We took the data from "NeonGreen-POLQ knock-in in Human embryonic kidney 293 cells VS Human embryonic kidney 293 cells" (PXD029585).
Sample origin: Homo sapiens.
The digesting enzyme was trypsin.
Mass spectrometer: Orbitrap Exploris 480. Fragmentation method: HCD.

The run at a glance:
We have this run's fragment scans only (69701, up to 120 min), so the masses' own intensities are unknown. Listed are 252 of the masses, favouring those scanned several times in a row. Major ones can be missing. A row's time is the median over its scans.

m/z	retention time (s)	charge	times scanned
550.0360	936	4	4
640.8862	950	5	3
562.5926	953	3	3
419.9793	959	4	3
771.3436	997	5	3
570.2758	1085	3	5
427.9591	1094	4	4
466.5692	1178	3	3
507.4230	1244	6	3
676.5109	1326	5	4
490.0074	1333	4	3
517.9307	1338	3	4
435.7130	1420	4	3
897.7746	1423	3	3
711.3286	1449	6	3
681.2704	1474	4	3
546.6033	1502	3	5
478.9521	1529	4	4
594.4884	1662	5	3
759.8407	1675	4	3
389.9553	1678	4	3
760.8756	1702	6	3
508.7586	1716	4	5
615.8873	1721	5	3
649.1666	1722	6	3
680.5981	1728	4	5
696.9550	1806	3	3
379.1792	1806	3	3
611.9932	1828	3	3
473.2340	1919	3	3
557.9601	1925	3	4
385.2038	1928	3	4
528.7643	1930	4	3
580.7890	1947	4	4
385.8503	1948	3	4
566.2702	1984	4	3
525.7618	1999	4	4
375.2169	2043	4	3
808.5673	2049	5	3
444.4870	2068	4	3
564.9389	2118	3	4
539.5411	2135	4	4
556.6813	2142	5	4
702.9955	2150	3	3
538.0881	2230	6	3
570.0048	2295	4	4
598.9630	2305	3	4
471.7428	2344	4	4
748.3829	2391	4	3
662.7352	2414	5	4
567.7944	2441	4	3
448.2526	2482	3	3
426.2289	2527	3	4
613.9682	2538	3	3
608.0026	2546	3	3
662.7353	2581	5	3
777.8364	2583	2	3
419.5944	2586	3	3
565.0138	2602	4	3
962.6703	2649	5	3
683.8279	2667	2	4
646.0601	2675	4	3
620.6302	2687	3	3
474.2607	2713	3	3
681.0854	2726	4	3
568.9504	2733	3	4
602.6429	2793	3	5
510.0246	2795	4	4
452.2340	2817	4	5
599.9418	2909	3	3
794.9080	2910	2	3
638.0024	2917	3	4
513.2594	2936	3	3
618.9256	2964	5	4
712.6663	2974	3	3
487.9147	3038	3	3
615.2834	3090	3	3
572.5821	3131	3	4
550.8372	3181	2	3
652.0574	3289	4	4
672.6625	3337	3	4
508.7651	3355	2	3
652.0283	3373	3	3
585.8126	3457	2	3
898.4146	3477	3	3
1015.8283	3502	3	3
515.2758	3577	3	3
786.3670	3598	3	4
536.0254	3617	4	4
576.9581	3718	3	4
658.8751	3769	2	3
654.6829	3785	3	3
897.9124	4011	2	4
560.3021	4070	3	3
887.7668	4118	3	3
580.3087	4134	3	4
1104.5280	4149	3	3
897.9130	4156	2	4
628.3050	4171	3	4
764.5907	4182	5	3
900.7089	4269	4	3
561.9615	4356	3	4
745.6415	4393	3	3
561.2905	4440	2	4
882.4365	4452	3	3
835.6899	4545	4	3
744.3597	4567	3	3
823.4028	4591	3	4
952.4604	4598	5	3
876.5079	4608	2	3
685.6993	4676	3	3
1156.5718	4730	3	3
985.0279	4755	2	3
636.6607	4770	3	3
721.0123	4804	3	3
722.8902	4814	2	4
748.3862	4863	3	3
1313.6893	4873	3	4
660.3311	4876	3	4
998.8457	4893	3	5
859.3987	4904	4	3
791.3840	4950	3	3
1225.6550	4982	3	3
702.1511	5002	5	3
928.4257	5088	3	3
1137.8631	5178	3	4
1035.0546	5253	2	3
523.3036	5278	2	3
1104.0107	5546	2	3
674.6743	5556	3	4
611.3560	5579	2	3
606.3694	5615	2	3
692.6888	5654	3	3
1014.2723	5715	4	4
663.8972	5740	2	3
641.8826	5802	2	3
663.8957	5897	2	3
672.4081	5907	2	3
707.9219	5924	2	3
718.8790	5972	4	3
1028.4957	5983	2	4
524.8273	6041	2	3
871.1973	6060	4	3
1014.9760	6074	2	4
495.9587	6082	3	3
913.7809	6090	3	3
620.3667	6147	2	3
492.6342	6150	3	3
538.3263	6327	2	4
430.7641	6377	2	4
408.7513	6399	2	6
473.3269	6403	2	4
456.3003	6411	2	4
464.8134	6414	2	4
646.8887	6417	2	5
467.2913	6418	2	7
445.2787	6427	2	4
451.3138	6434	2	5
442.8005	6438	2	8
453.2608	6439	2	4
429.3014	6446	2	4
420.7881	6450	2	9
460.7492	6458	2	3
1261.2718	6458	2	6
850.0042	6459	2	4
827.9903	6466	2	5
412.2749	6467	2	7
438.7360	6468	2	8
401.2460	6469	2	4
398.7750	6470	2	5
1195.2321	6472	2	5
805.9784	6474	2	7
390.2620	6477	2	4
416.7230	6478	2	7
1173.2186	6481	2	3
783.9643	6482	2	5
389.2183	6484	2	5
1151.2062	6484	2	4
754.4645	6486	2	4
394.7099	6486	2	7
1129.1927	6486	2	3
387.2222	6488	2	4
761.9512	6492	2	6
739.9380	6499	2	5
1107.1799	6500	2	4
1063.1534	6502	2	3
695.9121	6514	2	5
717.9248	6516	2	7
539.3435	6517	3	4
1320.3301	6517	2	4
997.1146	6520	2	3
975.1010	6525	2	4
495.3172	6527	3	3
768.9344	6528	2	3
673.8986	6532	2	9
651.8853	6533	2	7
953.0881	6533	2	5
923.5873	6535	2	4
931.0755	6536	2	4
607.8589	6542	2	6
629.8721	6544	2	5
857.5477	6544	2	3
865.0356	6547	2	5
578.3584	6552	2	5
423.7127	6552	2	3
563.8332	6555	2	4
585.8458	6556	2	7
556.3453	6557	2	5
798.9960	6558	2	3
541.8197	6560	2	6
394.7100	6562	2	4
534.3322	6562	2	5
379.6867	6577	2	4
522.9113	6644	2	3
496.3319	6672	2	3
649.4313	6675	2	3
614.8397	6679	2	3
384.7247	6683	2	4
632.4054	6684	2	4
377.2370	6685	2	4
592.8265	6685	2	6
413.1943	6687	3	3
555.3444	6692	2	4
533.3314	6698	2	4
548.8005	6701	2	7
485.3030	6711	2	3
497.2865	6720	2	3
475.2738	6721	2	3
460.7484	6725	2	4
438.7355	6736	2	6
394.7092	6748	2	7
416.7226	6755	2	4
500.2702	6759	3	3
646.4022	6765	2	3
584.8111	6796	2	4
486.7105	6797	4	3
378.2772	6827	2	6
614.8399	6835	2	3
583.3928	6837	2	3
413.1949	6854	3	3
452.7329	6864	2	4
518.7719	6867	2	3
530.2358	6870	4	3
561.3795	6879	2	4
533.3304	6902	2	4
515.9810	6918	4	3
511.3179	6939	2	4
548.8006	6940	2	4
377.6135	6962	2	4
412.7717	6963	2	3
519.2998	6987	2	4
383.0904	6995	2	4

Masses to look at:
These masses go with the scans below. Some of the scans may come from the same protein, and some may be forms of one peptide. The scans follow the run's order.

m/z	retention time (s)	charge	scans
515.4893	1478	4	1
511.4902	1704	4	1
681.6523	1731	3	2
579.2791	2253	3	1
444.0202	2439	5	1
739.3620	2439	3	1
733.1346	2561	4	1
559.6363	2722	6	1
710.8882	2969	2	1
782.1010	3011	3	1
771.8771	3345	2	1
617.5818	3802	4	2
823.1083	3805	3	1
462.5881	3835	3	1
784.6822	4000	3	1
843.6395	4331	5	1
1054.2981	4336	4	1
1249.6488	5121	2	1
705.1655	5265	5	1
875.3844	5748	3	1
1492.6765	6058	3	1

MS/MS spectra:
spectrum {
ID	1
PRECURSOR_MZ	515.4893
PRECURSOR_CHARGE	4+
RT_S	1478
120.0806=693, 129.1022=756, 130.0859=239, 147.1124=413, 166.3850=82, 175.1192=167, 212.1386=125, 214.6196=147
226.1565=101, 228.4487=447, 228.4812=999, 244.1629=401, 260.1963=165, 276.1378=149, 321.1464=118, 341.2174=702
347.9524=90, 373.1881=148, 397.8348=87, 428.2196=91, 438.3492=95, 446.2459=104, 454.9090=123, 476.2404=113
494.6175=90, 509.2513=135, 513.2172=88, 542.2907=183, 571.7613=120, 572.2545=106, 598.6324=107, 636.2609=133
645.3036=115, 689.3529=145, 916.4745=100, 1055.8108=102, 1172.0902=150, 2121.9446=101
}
Potential peptides:
1. KM[Oxidation]PM[Oxidation]ENENHQVFSNPPK (prob. 99%)
From: MORC family CW-type zinc finger protein 4 (MORC4, Q8TE76)
Interpreted peaks:
  120.0806 imm(F)
  129.1022 y1-18
  130.0859 y1-17
  147.1124 y1
  212.1386 b2-64
  244.1629 y2
  276.1378 b2
  341.2174 y3
  373.1881 b3
  542.2907 y5
  636.2609 b10^2+
  689.3529 y6
  916.4745 y8

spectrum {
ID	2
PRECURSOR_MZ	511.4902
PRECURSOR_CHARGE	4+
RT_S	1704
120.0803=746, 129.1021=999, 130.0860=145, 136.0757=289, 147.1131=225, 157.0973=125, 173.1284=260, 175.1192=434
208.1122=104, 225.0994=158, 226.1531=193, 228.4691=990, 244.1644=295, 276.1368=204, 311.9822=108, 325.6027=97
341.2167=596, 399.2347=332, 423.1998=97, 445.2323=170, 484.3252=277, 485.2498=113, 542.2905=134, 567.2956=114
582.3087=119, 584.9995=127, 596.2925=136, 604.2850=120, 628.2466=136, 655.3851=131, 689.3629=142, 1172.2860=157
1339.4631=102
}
Relative to scan 1, this peptide measures about 16.00 Da lighter. Shared peaks include that scan's b2, y1, y2, y3, y5 and y6.
Potential peptides:
1. KM[Oxidation]PMENENHQVFSNPPK (prob. 80%)
2. KMPM[Oxidation]ENENHQVFSNPPK (prob. 10%)
The peaks do not settle the modification site.
From: MORC family CW-type zinc finger protein 4 (MORC4, Q8TE76)
Interpreted peaks for the leading candidate:
  120.0803 imm(F)
  129.1021 y1-18
  130.0860 y1-17
  147.1131 y1
  226.1531 y2-18
  244.1644 y2
  276.1368 b2
  341.2167 y3
  542.2905 y5
  689.3629 y6

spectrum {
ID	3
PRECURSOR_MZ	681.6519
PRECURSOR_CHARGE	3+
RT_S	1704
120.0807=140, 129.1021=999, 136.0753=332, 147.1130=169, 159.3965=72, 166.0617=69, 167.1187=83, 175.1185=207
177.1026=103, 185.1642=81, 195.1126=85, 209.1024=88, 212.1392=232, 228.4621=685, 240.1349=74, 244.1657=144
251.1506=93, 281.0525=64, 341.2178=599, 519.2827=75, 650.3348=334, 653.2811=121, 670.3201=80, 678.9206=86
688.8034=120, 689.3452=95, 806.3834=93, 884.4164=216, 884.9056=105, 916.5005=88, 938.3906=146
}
Against scan 1, the neutral mass is about 15.99 Da lighter. Shared peaks include scan 1's y1, y2 and y3.
Potential peptides:
1. KM[Oxidation]PMENENHQVFSNPPK (prob. 80%)
2. KMPM[Oxidation]ENENHQVFSNPPK (prob. 10%)
The peaks do not settle the modification site.
From: MORC family CW-type zinc finger protein 4 (MORC4, Q8TE76)
Interpreted peaks for the leading candidate:
  120.0807 imm(F)
  129.1021 y1-18
  147.1130 y1
  212.1392 b2-64
  244.1657 y2
  341.2178 y3
  884.4164 y15^2+
  916.5005 y8

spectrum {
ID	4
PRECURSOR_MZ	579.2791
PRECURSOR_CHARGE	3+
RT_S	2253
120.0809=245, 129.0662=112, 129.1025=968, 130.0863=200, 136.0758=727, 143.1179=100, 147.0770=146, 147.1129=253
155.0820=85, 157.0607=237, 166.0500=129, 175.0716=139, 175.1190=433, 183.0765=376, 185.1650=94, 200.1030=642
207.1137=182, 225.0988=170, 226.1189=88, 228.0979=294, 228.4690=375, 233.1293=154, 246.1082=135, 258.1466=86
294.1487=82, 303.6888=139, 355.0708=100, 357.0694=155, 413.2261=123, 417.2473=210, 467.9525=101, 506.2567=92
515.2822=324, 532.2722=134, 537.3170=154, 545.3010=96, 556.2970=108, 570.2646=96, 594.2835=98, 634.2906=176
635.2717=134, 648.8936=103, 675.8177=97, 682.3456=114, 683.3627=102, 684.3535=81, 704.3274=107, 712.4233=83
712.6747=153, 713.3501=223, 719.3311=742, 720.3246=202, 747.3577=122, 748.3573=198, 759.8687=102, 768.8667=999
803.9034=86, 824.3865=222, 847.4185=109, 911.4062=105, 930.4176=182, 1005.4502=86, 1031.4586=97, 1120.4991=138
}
Potential peptides:
1. AQVSYRTPEGDDLER (prob. 99%)
From: MORC family CW-type zinc finger protein 4 (MORC4, Q8TE76)
Interpreted peaks:
  136.0758 imm(Y)
  175.1190 y1
  183.0765 b2-17
  200.1030 b2
  417.2473 y3
  532.2722 y4
  594.2835 y10^2+
  675.8177 y11^2+
  704.3274 y6
  719.3311 y12^2+
  759.8687 y13-18^2+
  768.8667 y13^2+
  824.3865 y14-17^2+
  930.4176 y8
  1031.4586 y9

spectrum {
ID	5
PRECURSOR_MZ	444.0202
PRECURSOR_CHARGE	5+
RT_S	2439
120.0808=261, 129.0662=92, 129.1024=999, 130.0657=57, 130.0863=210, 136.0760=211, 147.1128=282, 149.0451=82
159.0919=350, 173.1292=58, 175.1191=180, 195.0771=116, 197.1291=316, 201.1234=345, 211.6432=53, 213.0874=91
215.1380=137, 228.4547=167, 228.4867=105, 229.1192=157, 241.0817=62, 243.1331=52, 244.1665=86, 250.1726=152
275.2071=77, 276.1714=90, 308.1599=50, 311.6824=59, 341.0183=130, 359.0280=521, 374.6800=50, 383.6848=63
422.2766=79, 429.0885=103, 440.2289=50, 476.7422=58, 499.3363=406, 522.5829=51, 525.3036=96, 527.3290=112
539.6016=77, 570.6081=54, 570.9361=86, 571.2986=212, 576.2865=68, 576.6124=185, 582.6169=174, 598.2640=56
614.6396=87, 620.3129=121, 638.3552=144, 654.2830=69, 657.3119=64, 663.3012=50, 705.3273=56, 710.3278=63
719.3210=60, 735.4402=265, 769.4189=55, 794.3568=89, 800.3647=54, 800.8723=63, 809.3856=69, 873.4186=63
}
Potential peptides:
1. VEELEQERNHWQSEFKK (prob. 99%)
From: MORC family CW-type zinc finger protein 4 (MORC4, Q8TE76)
Interpreted peaks:
  120.0808 imm(F)
  129.1024 y1-18
  130.0863 y1-17
  147.1128 y1
  159.0919 imm(W)
  201.1234 a2
  211.6432 y3^2+
  229.1192 b2
  275.2071 y2
  422.2766 y3
  476.7422 y7^2+
  539.6016 y12^3+
  582.6169 y13^3+
  620.3129 y14^3+
  638.3552 y5
  710.3278 b6-18
  873.4186 y13^2+

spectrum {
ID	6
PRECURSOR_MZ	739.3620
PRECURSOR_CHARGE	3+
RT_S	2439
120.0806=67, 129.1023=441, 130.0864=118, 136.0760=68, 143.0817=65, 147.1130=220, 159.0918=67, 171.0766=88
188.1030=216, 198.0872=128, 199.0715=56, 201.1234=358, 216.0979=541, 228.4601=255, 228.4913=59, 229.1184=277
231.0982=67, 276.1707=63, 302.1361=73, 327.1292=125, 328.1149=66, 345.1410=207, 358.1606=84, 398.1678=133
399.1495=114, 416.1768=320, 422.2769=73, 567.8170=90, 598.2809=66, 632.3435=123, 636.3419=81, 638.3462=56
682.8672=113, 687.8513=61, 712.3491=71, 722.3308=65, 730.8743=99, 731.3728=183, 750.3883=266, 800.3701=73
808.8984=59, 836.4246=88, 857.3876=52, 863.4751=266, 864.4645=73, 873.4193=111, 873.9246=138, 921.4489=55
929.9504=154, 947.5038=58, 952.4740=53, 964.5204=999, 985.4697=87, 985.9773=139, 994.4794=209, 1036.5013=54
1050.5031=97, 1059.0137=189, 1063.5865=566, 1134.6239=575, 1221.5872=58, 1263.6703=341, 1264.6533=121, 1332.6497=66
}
The same neutral mass as scan 5, at another charge and at about the same time. Shared peaks include scan 5's b2, y1, y3, y5 and y13^2+.
Potential peptides:
1. VEELEQERNHWQSEFKK (prob. 99%)
From: MORC family CW-type zinc finger protein 4 (MORC4, Q8TE76)
Interpreted peaks:
  120.0806 imm(F)
  129.1023 y1-18
  130.0864 y1-17
  147.1130 y1
  159.0918 imm(W)
  201.1234 a2
  229.1184 b2
  358.1606 b3
  422.2769 y3
  638.3462 y5
  808.8984 y12^2+
  857.3876 b7
  873.4193 y13^2+
  873.9246 y13^2+ isotope
  921.4489 y14-17^2+
  929.9504 y14^2+
  952.4740 y7
  985.4697 y15-18^2+
  985.9773 y15-17^2+
  994.4794 y15^2+
  1050.5031 y16-17^2+
  1059.0137 y16^2+
Probably mixed in: NTEAVTLNFRGEK, charge 2, m/z 739.88; its peaks: b2 216.0979, b3 345.1410, b4 416.1768, y5 636.3419, y6 750.3883, y7 863.4751, y8 964.5204, y9 1063.5865, y10 1134.6239, y11 1263.6703, b12 1332.6497

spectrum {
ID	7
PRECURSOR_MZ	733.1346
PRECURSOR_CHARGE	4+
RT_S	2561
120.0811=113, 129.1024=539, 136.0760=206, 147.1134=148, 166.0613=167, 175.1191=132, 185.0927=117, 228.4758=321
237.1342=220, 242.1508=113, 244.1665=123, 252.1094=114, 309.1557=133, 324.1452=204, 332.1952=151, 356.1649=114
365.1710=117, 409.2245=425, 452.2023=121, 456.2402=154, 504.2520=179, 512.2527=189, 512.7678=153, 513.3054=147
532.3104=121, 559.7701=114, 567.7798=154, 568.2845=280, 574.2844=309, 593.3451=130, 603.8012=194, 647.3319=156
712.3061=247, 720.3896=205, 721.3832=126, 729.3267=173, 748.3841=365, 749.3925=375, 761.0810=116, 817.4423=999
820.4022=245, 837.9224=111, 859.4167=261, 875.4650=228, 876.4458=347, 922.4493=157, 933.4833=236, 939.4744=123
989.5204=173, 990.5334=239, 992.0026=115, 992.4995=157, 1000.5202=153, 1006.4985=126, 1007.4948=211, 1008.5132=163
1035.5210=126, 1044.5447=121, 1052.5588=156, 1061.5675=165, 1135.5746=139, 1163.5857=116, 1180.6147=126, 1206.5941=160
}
Potential peptides:
1. QTFTHNPLLQPGKDNPPNIPSSSSKPK (prob. 90%)
From: Mitochondrial inner membrane protein OXA1L (OXA1L, Q15070)
Interpreted peaks:
  120.0811 imm(F)
  129.1024 y1-18
  147.1134 y1
  244.1665 y2
  309.1557 internal NPP
  356.1649 b6-18^2+
  365.1710 b6^2+
  409.2245 y8^2+
  574.2844 internal PSSSSK
  712.3061 b6-17
  720.3896 y7
  729.3267 b6
  817.4423 y8
  837.9224 b15-17^2+
  875.4650 y17^2+
  922.4493 b8-17
  939.4744 b8
  992.0026 b18-17^2+
  992.4995 b18-17^2+ isotope
  1000.5202 b18^2+
  1035.5210 b9-17
  1052.5588 b9
  1163.5857 b10-17
  1180.6147 b10
Probably mixed in: LELHQQEQQALQTDTVNAK, charge 3, m/z 732.04; its peaks: y3 332.1952, y5 532.3104, y7 748.3841, b6 749.3925, y8 876.4458, b8 1006.4985

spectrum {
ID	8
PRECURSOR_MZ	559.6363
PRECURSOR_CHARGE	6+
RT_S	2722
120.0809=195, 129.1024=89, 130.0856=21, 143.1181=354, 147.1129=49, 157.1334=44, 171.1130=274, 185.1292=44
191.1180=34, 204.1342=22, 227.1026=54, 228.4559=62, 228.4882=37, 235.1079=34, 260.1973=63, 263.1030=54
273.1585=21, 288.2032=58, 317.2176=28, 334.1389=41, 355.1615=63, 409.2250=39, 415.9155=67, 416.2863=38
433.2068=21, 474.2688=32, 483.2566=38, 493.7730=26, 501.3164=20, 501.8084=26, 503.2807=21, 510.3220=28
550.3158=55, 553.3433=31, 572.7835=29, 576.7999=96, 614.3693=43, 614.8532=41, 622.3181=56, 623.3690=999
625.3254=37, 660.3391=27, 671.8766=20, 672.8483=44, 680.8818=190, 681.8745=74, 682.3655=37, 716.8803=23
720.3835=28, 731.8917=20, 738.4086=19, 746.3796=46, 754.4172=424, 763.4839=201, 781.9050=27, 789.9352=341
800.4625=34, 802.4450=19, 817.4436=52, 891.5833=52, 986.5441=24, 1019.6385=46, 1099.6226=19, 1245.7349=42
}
Relative to scan 7, this peptide measures about 423.26 Da heavier. Recurring here: that scan's y1, y7, y8 and y8^2+. Moved by the same mass, divided by the ion's charge: that scan's b6^2+ to 576.7999 (b10^2+ here).
Potential peptides:
1. GPLRQTFTHNPLLQPGKDNPPNIPSSSSKPK (prob. 90%)
From: Mitochondrial inner membrane protein OXA1L (OXA1L, Q15070)
Interpreted peaks:
  120.0809 imm(F)
  129.1024 y1-18
  130.0856 y1-17
  147.1129 y1
  409.2250 y8^2+
  576.7999 b10^2+
  625.3254 b11^2+
  681.8745 b12^2+
  720.3835 y7
  738.4086 b13^2+
  802.4450 b14^2+
  817.4436 y8
Probably mixed in: VAFDPEQKPLHGVLK, charge 3, m/z 559.98; its peaks: b2 171.1130, y2 260.1973, y4 416.2863, b4 433.2068, y5 553.3433, y7 763.4839, y8 891.5833, y9 1019.6385, y11 1245.7349

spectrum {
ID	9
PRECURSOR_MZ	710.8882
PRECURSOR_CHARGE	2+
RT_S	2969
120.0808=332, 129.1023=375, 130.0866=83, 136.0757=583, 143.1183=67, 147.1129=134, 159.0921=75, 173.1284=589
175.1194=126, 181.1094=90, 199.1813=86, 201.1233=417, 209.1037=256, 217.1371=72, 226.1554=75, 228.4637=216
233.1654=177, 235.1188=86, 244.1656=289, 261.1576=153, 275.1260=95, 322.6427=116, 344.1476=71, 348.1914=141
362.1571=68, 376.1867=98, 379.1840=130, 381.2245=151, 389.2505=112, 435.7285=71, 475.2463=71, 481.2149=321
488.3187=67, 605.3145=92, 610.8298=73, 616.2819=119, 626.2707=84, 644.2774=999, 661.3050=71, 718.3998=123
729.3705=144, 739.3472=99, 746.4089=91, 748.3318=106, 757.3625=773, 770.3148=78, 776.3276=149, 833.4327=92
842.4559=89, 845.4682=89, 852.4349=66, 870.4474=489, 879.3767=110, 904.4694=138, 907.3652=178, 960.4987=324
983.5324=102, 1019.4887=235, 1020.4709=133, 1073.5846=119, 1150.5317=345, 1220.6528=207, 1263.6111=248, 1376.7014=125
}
Potential peptides:
1. TVFIDVEEVKNK (prob. 99%)
From: MORC family CW-type zinc finger protein 4 (MORC4, Q8TE76)
Interpreted peaks:
  120.0808 imm(F)
  129.1023 y1-18
  130.0866 y1-17
  147.1129 y1
  173.1284 a2
  201.1233 b2
  261.1576 y2
  344.1476 internal DVE
  348.1914 b3
  376.1867 internal FID
  389.2505 y3
  488.3187 y4
  610.8298 y10^2+
  729.3705 y6-17
  746.4089 y6
  845.4682 y7
  960.4987 y8
  1073.5846 y9
  1220.6528 y10
Probably mixed in: HATGNYIIIMDADLSHHPK, charge 3, m/z 711.69; its peaks: b2 209.1037, y2 244.1656, y3 381.2245, b5 481.2149, y5 605.3145, b6 644.2774, y6 718.3998, b7 757.3625, b8 870.4474, y8 904.4694, b9 983.5324, y9 1019.4887, y10 1150.5317, y11 1263.6111, y12 1376.7014

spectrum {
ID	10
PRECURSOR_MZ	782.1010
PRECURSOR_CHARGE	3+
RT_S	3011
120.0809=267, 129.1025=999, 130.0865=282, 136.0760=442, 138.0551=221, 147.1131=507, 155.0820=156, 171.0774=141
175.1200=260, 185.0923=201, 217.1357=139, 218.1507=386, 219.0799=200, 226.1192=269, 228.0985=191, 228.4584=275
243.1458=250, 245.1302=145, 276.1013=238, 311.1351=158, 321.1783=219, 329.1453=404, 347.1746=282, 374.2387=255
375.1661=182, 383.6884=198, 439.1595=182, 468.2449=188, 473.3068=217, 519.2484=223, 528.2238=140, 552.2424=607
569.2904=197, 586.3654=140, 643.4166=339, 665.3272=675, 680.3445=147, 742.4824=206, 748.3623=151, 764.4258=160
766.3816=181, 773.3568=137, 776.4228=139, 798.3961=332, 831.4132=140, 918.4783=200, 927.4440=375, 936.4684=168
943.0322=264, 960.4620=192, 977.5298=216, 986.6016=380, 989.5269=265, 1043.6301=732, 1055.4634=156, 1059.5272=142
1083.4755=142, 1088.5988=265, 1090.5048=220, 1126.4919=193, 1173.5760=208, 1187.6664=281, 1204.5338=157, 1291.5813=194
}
Potential peptides:
1. GSTTINKEEVNKGPFVAVVGVAK (prob. 99%)
From: MORC family CW-type zinc finger protein 4 (MORC4, Q8TE76)
Interpreted peaks:
  120.0809 imm(F)
  129.1025 y1-18
  130.0865 y1-17
  147.1131 y1
  218.1507 y2
  228.0985 b3-18
  329.1453 b4-18
  374.2387 y4
  473.3068 y5
  586.3654 y12^2+
  643.4166 y7
  742.4824 y8
  776.4228 precursor-17^3+
  831.4132 b8
  943.0322 y18^2+
  960.4620 b9
  977.5298 b19-17^2+
  986.6016 y10
  1043.6301 y11
  1059.5272 b10
  1173.5760 b11

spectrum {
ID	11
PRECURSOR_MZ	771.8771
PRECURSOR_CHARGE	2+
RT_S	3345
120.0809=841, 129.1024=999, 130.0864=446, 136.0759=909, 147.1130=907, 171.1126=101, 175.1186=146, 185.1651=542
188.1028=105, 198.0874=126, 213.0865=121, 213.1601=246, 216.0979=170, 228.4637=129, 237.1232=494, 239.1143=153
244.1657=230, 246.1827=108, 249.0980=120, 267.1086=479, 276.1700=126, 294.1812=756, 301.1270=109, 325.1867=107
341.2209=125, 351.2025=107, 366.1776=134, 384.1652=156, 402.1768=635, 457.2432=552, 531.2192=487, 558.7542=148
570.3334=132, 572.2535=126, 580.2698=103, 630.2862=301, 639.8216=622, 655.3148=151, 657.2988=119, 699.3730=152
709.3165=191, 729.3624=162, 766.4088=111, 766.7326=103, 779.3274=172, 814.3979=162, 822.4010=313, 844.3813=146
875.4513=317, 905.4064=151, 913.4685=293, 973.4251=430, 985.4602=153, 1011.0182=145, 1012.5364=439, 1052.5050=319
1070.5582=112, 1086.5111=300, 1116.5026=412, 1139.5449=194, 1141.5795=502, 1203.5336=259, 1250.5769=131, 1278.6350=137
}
Potential peptides:
1. TYHEVVDEIYFK (prob. 99%)
From: Pre-mRNA-splicing factor 38B (PRPF38B, Q5VTL8)
Interpreted peaks:
  120.0809 imm(F)
  129.1024 y1-18
  130.0864 y1-17
  136.0759 imm(Y)
  147.1130 y1
  237.1232 a2
  239.1143 internal HE-28
  249.0980 internal HE-18
  267.1086 internal HE
  276.1700 y2-18
  294.1812 y2
  301.1270 internal YH
  366.1776 internal HEV
  384.1652 b3-18
  402.1768 b3
  457.2432 y3
  531.2192 b4
  570.3334 y4
  630.2862 b5
  639.8216 y10^2+
  699.3730 y5
  729.3624 b6
  814.3979 y6
  844.3813 b7
  913.4685 y7
  973.4251 b8
  1012.5364 y8
  1086.5111 b9
  1141.5795 y9
  1278.6350 y10

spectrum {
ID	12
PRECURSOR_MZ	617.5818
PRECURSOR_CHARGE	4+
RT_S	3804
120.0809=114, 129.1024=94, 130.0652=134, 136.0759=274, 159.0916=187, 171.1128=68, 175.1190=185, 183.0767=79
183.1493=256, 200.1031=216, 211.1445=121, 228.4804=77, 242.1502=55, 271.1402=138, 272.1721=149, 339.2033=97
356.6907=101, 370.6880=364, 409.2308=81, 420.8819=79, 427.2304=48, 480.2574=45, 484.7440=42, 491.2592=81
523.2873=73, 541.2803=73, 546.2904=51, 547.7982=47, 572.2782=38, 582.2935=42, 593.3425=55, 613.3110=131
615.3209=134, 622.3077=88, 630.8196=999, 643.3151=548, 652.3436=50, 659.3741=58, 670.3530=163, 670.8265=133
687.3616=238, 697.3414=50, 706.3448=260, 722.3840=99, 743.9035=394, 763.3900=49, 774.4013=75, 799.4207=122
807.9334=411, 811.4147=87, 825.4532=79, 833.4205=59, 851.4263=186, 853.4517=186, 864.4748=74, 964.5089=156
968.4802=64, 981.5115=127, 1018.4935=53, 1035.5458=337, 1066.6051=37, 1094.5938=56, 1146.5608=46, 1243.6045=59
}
Potential peptides:
1. GVRDSGAPIQLIPFNREELAER (prob. 90%)
From: MORC family CW-type zinc finger protein 4 (MORC4, Q8TE76)
Interpreted peaks:
  120.0809 imm(F)
  129.1024 a2
  175.1190 y1
  183.1493 internal PI-28
  211.1445 internal PI
  242.1502 internal IQ
  339.2033 internal PIQ
  370.6880 b8^2+
  420.8819 y10^3+
  427.2304 b9^2+
  491.2592 b10^2+
  547.7982 b11^2+
  572.2782 b6
  582.2935 y9^2+
  615.3209 a7
  622.3077 y10-17^2+
  630.8196 y10^2+
  643.3151 b7
  687.3616 y11^2+
  743.9035 y12^2+
  799.4207 y13-17^2+
  807.9334 y13^2+
  825.4532 a9
  853.4517 b9
  864.4748 y14^2+
  981.5115 b10
  1066.6051 a11
  1094.5938 b11
  1146.5608 y9-17
  1243.6045 y10-17
Probably mixed in: AQALEELTGFR, charge 2, m/z 617.82; its peaks: b2 200.1031, b3 271.1402, y4 480.2574, y5 593.3425, y6 722.3840, y7 851.4263, y8 964.5089, y9 1035.5458

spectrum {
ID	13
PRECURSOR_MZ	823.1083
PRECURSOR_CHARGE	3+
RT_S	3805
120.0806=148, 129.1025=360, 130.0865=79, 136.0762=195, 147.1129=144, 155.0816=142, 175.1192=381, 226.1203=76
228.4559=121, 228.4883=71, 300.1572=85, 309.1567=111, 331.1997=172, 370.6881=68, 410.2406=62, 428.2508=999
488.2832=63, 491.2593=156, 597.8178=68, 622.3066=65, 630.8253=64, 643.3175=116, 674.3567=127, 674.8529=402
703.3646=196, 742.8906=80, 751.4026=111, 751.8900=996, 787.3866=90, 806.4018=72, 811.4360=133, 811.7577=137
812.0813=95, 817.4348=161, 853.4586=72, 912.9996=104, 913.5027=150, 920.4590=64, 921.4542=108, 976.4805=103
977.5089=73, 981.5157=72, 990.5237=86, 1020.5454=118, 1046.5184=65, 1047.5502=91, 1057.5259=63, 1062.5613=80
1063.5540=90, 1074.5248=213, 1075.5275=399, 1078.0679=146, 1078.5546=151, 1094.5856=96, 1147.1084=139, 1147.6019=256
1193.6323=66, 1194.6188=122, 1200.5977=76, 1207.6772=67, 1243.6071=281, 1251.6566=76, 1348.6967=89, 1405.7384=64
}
Same neutral mass as scan 12, in a different charge state and at about the same time. The peaks in common include scan 12's b7, b8^2+, b9, b10, b10^2+, b11, y1 and y10^2+.
Potential peptides:
1. GVRDSGAPIQLIPFNREELAER (prob. 90%)
From: MORC family CW-type zinc finger protein 4 (MORC4, Q8TE76)
Interpreted peaks:
  120.0806 imm(F)
  129.1025 a2
  175.1192 y1
  226.1203 internal GAP
  300.1572 y5-18^2+
  370.6881 b8^2+
  410.2406 internal APIQ
  488.2832 y4
  491.2593 b10^2+
  622.3066 y10-17^2+
  630.8253 y10^2+
  643.3175 b7
  817.4348 precursor-17^3+
  853.4586 b9
  912.9996 y15^2+
  913.5027 y15^2+ isotope
  981.5157 b10
  990.5237 b18^2+
  1020.5454 y18^2+
  1078.0679 y19^2+
  1094.5856 b11
  1147.1084 b21^2+
  1147.6019 y20-17^2+
  1207.6772 b12
  1243.6071 y10-17

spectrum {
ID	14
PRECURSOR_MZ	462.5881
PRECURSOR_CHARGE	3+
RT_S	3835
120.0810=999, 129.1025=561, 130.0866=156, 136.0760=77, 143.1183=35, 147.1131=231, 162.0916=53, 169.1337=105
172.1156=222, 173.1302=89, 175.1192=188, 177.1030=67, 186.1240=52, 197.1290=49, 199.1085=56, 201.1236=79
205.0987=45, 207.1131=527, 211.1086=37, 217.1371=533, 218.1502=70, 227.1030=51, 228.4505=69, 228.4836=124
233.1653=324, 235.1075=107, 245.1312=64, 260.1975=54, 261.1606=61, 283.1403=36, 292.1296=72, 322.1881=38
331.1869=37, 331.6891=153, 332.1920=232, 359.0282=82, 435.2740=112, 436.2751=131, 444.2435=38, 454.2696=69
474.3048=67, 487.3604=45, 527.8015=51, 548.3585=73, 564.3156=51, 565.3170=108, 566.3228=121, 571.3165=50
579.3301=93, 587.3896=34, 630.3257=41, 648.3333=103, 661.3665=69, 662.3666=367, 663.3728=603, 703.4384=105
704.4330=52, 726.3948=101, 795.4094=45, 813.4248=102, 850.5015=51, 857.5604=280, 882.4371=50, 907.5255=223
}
Potential peptides:
1. MLSFGFTDKVIK (prob. 99%)
From: MORC family CW-type zinc finger protein 4 (MORC4, Q8TE76)
Interpreted peaks:
  120.0810 imm(F)
  129.1025 y1-18
  130.0866 y1-17
  147.1131 y1
  217.1371 a2
  245.1312 b2
  260.1975 y2
  292.1296 internal SFG
  444.2435 internal TDKV
  454.2696 y8^2+
  487.3604 y4
  527.8015 y9^2+
  571.3165 y10^2+
  703.4384 y6
  850.5015 y7
  907.5255 y8

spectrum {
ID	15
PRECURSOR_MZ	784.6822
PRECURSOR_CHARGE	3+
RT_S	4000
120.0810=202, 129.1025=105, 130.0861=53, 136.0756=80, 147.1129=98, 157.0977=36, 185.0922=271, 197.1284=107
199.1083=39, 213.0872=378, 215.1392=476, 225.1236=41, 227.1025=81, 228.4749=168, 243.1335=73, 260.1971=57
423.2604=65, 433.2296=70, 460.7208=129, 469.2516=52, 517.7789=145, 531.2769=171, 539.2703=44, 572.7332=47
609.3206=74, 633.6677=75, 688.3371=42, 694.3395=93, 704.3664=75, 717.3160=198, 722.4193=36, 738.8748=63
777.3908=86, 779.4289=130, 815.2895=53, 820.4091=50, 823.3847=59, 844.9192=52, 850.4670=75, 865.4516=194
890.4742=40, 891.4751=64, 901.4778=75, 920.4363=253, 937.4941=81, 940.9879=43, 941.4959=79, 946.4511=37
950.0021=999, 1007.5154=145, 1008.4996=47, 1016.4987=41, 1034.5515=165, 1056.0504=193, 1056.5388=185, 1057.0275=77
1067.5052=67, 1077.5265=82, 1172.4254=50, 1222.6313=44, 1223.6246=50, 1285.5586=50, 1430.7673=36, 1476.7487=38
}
Potential peptides:
1. S[Phospho]SSERSTPPYLFPEYPEASK (prob. 30%)
2. SSSERST[Phospho]PPYLFPEYPEASK (prob. 30%)
3. SSSERS[Phospho]TPPYLFPEYPEASK (prob. 10%)
4. SS[Phospho]SERSTPPYLFPEYPEASK (prob. 10%)
5. another sequence or form (prob. 20%)
The peaks do not settle the modification site.
From: MORC family CW-type zinc finger protein 4 (MORC4, Q8TE76), if the peptide is right
Interpreted peaks for the leading candidate:
  120.0810 imm(F)
  129.1025 y1-18
  130.0861 y1-17
  136.0756 imm(Y)
  147.1129 y1
  460.7208 y8^2+
  531.2769 y5
  694.3395 y6
  717.3160 b7-98
  815.2895 b7
  823.3847 y7
  920.4363 y8
  1067.5052 y9
  1285.5586 b11

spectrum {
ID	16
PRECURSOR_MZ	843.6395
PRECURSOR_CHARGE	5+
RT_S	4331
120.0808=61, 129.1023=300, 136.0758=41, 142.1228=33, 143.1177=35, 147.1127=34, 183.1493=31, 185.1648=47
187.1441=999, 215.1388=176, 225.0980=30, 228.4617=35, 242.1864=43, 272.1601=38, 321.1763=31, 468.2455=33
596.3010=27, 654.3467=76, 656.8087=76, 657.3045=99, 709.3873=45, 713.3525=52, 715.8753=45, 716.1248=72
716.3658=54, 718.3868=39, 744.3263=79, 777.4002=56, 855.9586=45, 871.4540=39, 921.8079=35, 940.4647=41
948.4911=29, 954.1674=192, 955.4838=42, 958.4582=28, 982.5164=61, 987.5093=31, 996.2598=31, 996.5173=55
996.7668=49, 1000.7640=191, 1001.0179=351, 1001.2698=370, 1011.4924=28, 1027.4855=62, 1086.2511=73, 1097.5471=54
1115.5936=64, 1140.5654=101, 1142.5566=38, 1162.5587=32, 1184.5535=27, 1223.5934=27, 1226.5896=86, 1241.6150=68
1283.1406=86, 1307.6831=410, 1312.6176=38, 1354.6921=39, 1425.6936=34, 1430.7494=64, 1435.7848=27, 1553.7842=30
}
Potential peptides:
1. TIGYEGIHSPSVLPSGGEESRSPSLQLKPLDSSVLQFSSK (prob. 90%)
From: MORC family CW-type zinc finger protein 4 (MORC4, Q8TE76)
Interpreted peaks:
  120.0808 imm(F)
  129.1023 y1-18
  136.0758 imm(Y)
  147.1127 y1
  187.1441 a2
  215.1388 b2
  225.0980 internal HS
  242.1864 internal LK
  272.1601 b3
  321.1763 y3
  468.2455 y4
  596.3010 y5
  654.3467 y12^2+
  709.3873 y6
  716.3658 b7-18
  718.3868 y13^2+
  921.8079 y26^3+
  940.4647 b9-18
  954.1674 y27^3+
  958.4582 b9
  982.5164 y9
  1086.2511 y31^3+
  1097.5471 y10
  1142.5566 b11
  1223.5934 b12-18
  1241.6150 b12
  1307.6831 y12
  1354.6921 b13
  1430.7494 y27^2+
  1435.7848 y13

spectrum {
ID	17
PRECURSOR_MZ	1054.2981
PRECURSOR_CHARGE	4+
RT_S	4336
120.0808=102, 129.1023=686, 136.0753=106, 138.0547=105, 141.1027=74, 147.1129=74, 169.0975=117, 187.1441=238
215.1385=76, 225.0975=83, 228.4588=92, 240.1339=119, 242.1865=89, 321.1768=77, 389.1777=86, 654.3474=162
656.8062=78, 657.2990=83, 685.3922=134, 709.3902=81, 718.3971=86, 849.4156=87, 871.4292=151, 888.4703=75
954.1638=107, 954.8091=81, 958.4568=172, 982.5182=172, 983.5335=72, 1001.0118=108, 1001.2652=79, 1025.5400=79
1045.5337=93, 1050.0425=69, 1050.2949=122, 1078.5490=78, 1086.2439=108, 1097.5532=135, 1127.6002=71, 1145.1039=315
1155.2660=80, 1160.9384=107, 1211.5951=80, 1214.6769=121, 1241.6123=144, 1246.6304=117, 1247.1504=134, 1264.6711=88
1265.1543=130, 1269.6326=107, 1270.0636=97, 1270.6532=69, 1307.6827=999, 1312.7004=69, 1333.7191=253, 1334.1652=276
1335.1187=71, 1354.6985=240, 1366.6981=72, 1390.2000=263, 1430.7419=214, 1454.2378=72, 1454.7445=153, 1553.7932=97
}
Same neutral mass as scan 16, in a different charge state and at about the same time. Shared peaks include that scan's y9, y10, y12, y12^2+, y13^2+, y27^2+, y27^3+ and y31^3+.
Potential peptides:
1. TIGYEGIHSPSVLPSGGEESRSPSLQLKPLDSSVLQFSSK (prob. 90%)
From: MORC family CW-type zinc finger protein 4 (MORC4, Q8TE76)
Interpreted peaks:
  120.0808 imm(F)
  129.1023 y1-18
  136.0753 imm(Y)
  147.1129 y1
  187.1441 a2
  215.1385 b2
  225.0975 internal HS
  242.1865 internal LK
  321.1768 y3
  654.3474 y12^2+
  709.3902 y6
  718.3971 y13^2+
  871.4292 b8
  954.1638 y27^3+
  958.4568 b9
  982.5182 y9
  1050.0425 precursor-17^4+
  1050.2949 precursor-17^4+ isotope
  1086.2439 y31^3+
  1097.5532 y10
  1160.9384 y33^3+
  1241.6123 b12
  1269.6326 b25^2+
  1307.6827 y12
  1354.6985 b13
  1390.2000 b27^2+
  1430.7419 y27^2+
  1454.2378 b28^2+
  1454.7445 b28^2+ isotope

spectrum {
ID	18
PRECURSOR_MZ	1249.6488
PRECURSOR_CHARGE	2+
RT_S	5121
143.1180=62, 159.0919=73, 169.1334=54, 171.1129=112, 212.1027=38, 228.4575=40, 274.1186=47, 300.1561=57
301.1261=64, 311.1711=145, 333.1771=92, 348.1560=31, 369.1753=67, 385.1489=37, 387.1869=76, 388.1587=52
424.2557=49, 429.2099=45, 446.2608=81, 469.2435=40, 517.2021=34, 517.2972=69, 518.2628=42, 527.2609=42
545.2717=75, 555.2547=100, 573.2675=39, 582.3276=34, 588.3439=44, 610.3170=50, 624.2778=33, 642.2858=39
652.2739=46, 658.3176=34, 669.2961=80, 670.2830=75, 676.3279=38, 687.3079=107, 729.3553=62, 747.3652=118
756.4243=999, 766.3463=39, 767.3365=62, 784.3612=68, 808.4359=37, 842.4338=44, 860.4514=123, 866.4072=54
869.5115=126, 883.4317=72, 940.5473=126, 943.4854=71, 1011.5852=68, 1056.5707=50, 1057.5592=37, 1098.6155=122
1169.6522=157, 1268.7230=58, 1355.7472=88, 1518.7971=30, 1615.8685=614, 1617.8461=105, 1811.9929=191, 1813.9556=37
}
Potential peptides:
1. AVESWNPVPYSVASAAIPAAAIGEK (prob. 99%)
From: MORC family CW-type zinc finger protein 4 (MORC4, Q8TE76)
Interpreted peaks:
  143.1180 a2
  159.0919 imm(W)
  171.1129 b2
  212.1027 internal NP
  274.1186 internal SW
  300.1561 b3
  311.1711 internal NPV
  333.1771 y3
  348.1560 internal PYS
  369.1753 b4-18
  387.1869 b4
  388.1587 internal SWN
  424.2557 internal PAAAI
  446.2608 y4
  517.2021 internal ESWN
  517.2972 y5
  518.2628 internal PYSVA
  545.2717 a5
  555.2547 b5-18
  573.2675 b5
  669.2961 b6-18
  670.2830 b6-17
  687.3079 b6
  756.4243 y8
  766.3463 b7-18
  767.3365 b7-17
  784.3612 b7
  808.4359 y17^2+
  866.4072 b8-17
  869.5115 y9
  883.4317 b8
  940.5473 y10
  1011.5852 y11
  1056.5707 y21^2+
  1098.6155 y12
  1169.6522 y13
  1268.7230 y14
  1355.7472 y15
  1615.8685 y17
  1811.9929 y19

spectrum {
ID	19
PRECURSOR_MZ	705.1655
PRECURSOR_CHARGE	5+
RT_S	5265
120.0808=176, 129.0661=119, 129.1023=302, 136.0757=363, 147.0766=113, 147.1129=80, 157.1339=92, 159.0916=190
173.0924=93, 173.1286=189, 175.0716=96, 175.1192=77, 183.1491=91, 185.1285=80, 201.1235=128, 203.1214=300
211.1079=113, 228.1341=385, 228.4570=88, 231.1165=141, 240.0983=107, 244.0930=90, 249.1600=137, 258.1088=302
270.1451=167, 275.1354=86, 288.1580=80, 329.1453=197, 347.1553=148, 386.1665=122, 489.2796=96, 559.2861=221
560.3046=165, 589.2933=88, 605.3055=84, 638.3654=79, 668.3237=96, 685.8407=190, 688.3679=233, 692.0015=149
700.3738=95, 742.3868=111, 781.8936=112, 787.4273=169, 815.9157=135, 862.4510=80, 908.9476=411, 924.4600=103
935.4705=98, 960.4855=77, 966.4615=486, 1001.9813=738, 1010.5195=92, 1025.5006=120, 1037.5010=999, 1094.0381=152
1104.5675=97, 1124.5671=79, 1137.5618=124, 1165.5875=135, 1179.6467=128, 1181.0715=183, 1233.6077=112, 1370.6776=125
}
Potential peptides:
1. VQLYELKTYHEVVDEIYFKVTHVEPWEK (prob. 90%)
From: Pre-mRNA-splicing factor 38B (PRPF38B, Q5VTL8)
Interpreted peaks:
  120.0808 imm(F)
  129.1023 y1-18
  136.0757 imm(Y)
  147.1129 y1
  159.0916 imm(W)
  211.1079 b2-17
  228.1341 b2
  559.2861 y4
  700.3738 y11^2+
  781.8936 y12^2+
  924.4600 y7
  960.4855 y15^2+
  1025.5006 y8
  1124.5671 y9

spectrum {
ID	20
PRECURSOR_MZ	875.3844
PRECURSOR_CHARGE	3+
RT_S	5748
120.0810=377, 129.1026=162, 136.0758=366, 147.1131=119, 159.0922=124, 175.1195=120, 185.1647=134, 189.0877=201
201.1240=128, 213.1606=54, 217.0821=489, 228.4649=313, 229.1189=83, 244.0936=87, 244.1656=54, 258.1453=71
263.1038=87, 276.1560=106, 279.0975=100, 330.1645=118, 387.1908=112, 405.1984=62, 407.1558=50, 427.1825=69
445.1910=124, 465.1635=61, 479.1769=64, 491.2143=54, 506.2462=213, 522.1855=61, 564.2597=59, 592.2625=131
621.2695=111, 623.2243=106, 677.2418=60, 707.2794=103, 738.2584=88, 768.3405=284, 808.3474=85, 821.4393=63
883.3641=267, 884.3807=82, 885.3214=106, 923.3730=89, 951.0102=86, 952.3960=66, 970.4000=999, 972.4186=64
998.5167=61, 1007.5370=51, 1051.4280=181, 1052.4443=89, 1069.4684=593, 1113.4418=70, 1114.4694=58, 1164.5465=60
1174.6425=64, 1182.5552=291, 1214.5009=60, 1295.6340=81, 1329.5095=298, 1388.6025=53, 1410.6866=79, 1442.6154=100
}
Potential peptides:
1. SELDFDTDQYDILVSDFDTEEK (prob. 99%)
From: MORC family CW-type zinc finger protein 4 (MORC4, Q8TE76)
Interpreted peaks:
  120.0810 imm(F)
  129.1026 y1-18
  136.0758 imm(Y)
  147.1131 y1
  185.1647 internal LV-28
  189.0877 a2
  201.1240 internal LD-28
  213.1606 internal LV
  217.0821 b2
  229.1189 internal LD
  244.0936 internal DQ
  258.1453 y2-18
  263.1038 internal DF
  276.1560 y2
  279.0975 internal YD
  330.1645 b3
  387.1908 y3-18
  405.1984 y3
  407.1558 internal DQY
  427.1825 b4-18
  445.1910 b4
  465.1635 internal SDFD
  479.1769 internal DFDT
  491.2143 internal LDFD
  506.2462 y4
  522.1855 internal DQYD
  592.2625 b5
  621.2695 y5
  707.2794 b6
  768.3405 y6
  808.3474 b7
  883.3641 y7
  923.3730 b8
  952.3960 y8-18
  970.4000 y8
  1051.4280 b9
  1052.4443 y9-17
  1069.4684 y9
  1164.5465 y10-18
  1182.5552 y10
  1214.5009 b10
  1295.6340 y11
  1329.5095 b11
  1410.6866 y12
  1442.6154 b12

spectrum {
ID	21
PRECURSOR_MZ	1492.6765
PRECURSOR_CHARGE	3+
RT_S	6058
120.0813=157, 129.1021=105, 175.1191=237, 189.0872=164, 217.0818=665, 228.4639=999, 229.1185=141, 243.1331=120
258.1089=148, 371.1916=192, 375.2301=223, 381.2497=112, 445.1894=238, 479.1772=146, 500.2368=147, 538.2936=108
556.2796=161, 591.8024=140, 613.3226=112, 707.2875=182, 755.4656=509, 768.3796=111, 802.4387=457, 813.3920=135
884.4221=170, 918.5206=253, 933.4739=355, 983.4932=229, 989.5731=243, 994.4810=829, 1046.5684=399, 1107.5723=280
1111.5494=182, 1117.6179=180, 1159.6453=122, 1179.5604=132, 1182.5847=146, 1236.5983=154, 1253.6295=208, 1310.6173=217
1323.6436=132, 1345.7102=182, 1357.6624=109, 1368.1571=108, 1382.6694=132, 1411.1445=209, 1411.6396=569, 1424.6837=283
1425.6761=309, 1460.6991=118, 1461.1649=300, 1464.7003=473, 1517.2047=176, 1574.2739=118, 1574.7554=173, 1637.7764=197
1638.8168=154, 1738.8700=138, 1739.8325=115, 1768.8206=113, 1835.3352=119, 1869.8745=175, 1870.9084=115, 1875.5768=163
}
Potential peptides:
1. SELDFDTDQYDILVSDFDTEEKMTGGVTSELPETEYSLR as its M+1 isotope (prob. 90%)
From: MORC family CW-type zinc finger protein 4 (MORC4, Q8TE76)
Interpreted peaks:
  120.0813 imm(F)
  175.1191 y1
  189.0872 a2
  217.0818 b2
  375.2301 y3
  445.1894 b4
  479.1772 internal DFDT
  538.2936 y4
  707.2875 b6
  768.3796 y6
  994.4810 y8
  1107.5723 y9
  1236.5983 y10
  1323.6436 y11
  1411.1445 y25^2+
  1411.6396 y25^2+ isotope
  1424.6837 y12
  1425.6761 y12 isotope
  1460.6991 y26^2+
  1517.2047 y27^2+
  1637.7764 y15
  1738.8700 y16
  1869.8745 y17

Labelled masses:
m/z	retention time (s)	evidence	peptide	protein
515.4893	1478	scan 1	KM[Oxidation]PM[Oxidation]ENENHQVFSNPPK	MORC4
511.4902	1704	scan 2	KM[Oxidation]PMENENHQVFSNPPK (site uncertain)	MORC4
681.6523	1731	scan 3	KM[Oxidation]PMENENHQVFSNPPK (site uncertain)	MORC4
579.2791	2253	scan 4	AQVSYRTPEGDDLER	MORC4
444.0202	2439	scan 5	VEELEQERNHWQSEFKK	MORC4
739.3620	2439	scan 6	VEELEQERNHWQSEFKK	MORC4
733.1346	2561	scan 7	QTFTHNPLLQPGKDNPPNIPSSSSKPK	OXA1L
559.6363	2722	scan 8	GPLRQTFTHNPLLQPGKDNPPNIPSSSSKPK	OXA1L
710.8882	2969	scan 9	TVFIDVEEVKNK	MORC4
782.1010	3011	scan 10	GSTTINKEEVNKGPFVAVVGVAK	MORC4
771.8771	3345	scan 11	TYHEVVDEIYFK	PRPF38B
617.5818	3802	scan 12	GVRDSGAPIQLIPFNREELAER	MORC4
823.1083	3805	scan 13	GVRDSGAPIQLIPFNREELAER	MORC4
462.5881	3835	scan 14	MLSFGFTDKVIK	MORC4
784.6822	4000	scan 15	S[Phospho]SSERSTPPYLFPEYPEASK (only a guess)	MORC4, if the peptide is right
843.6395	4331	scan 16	TIGYEGIHSPSVLPSGGEESRSPSLQLKPLDSSVLQFSSK	MORC4
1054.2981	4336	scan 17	TIGYEGIHSPSVLPSGGEESRSPSLQLKPLDSSVLQFSSK	MORC4
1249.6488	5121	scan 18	AVESWNPVPYSVASAAIPAAAIGEK	MORC4
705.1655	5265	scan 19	VQLYELKTYHEVVDEIYFKVTHVEPWEK	PRPF38B
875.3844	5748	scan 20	SELDFDTDQYDILVSDFDTEEK	MORC4
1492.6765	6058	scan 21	SELDFDTDQYDILVSDFDTEEKMTGGVTSELPETEYSLR as its M+1 isotope	MORC4

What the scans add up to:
- Scans 1, 2, 3, 4, 5, 6, 9, 10, 12, 13, 14, 16, 17, 18, 20 and 21: 11 peptides of MORC family CW-type zinc finger protein 4 (MORC4, Q8TE76). These scans cover residues 70-81, 101-112, 231-269, 494-510, 524-563, 677-721, 724-748, 793-809 and 873-887 of its 937 residues. Scan 15 may belong here too.
- Scans 7 and 8: 2 peptides of Mitochondrial inner membrane protein OXA1L (OXA1L, Q15070). These scans cover residues 395-425 of its 435 residues.
- Scans 11 and 19: 2 peptides of Pre-mRNA-splicing factor 38B (PRPF38B, Q5VTL8). These scans cover residues 74-101 of its 546 residues.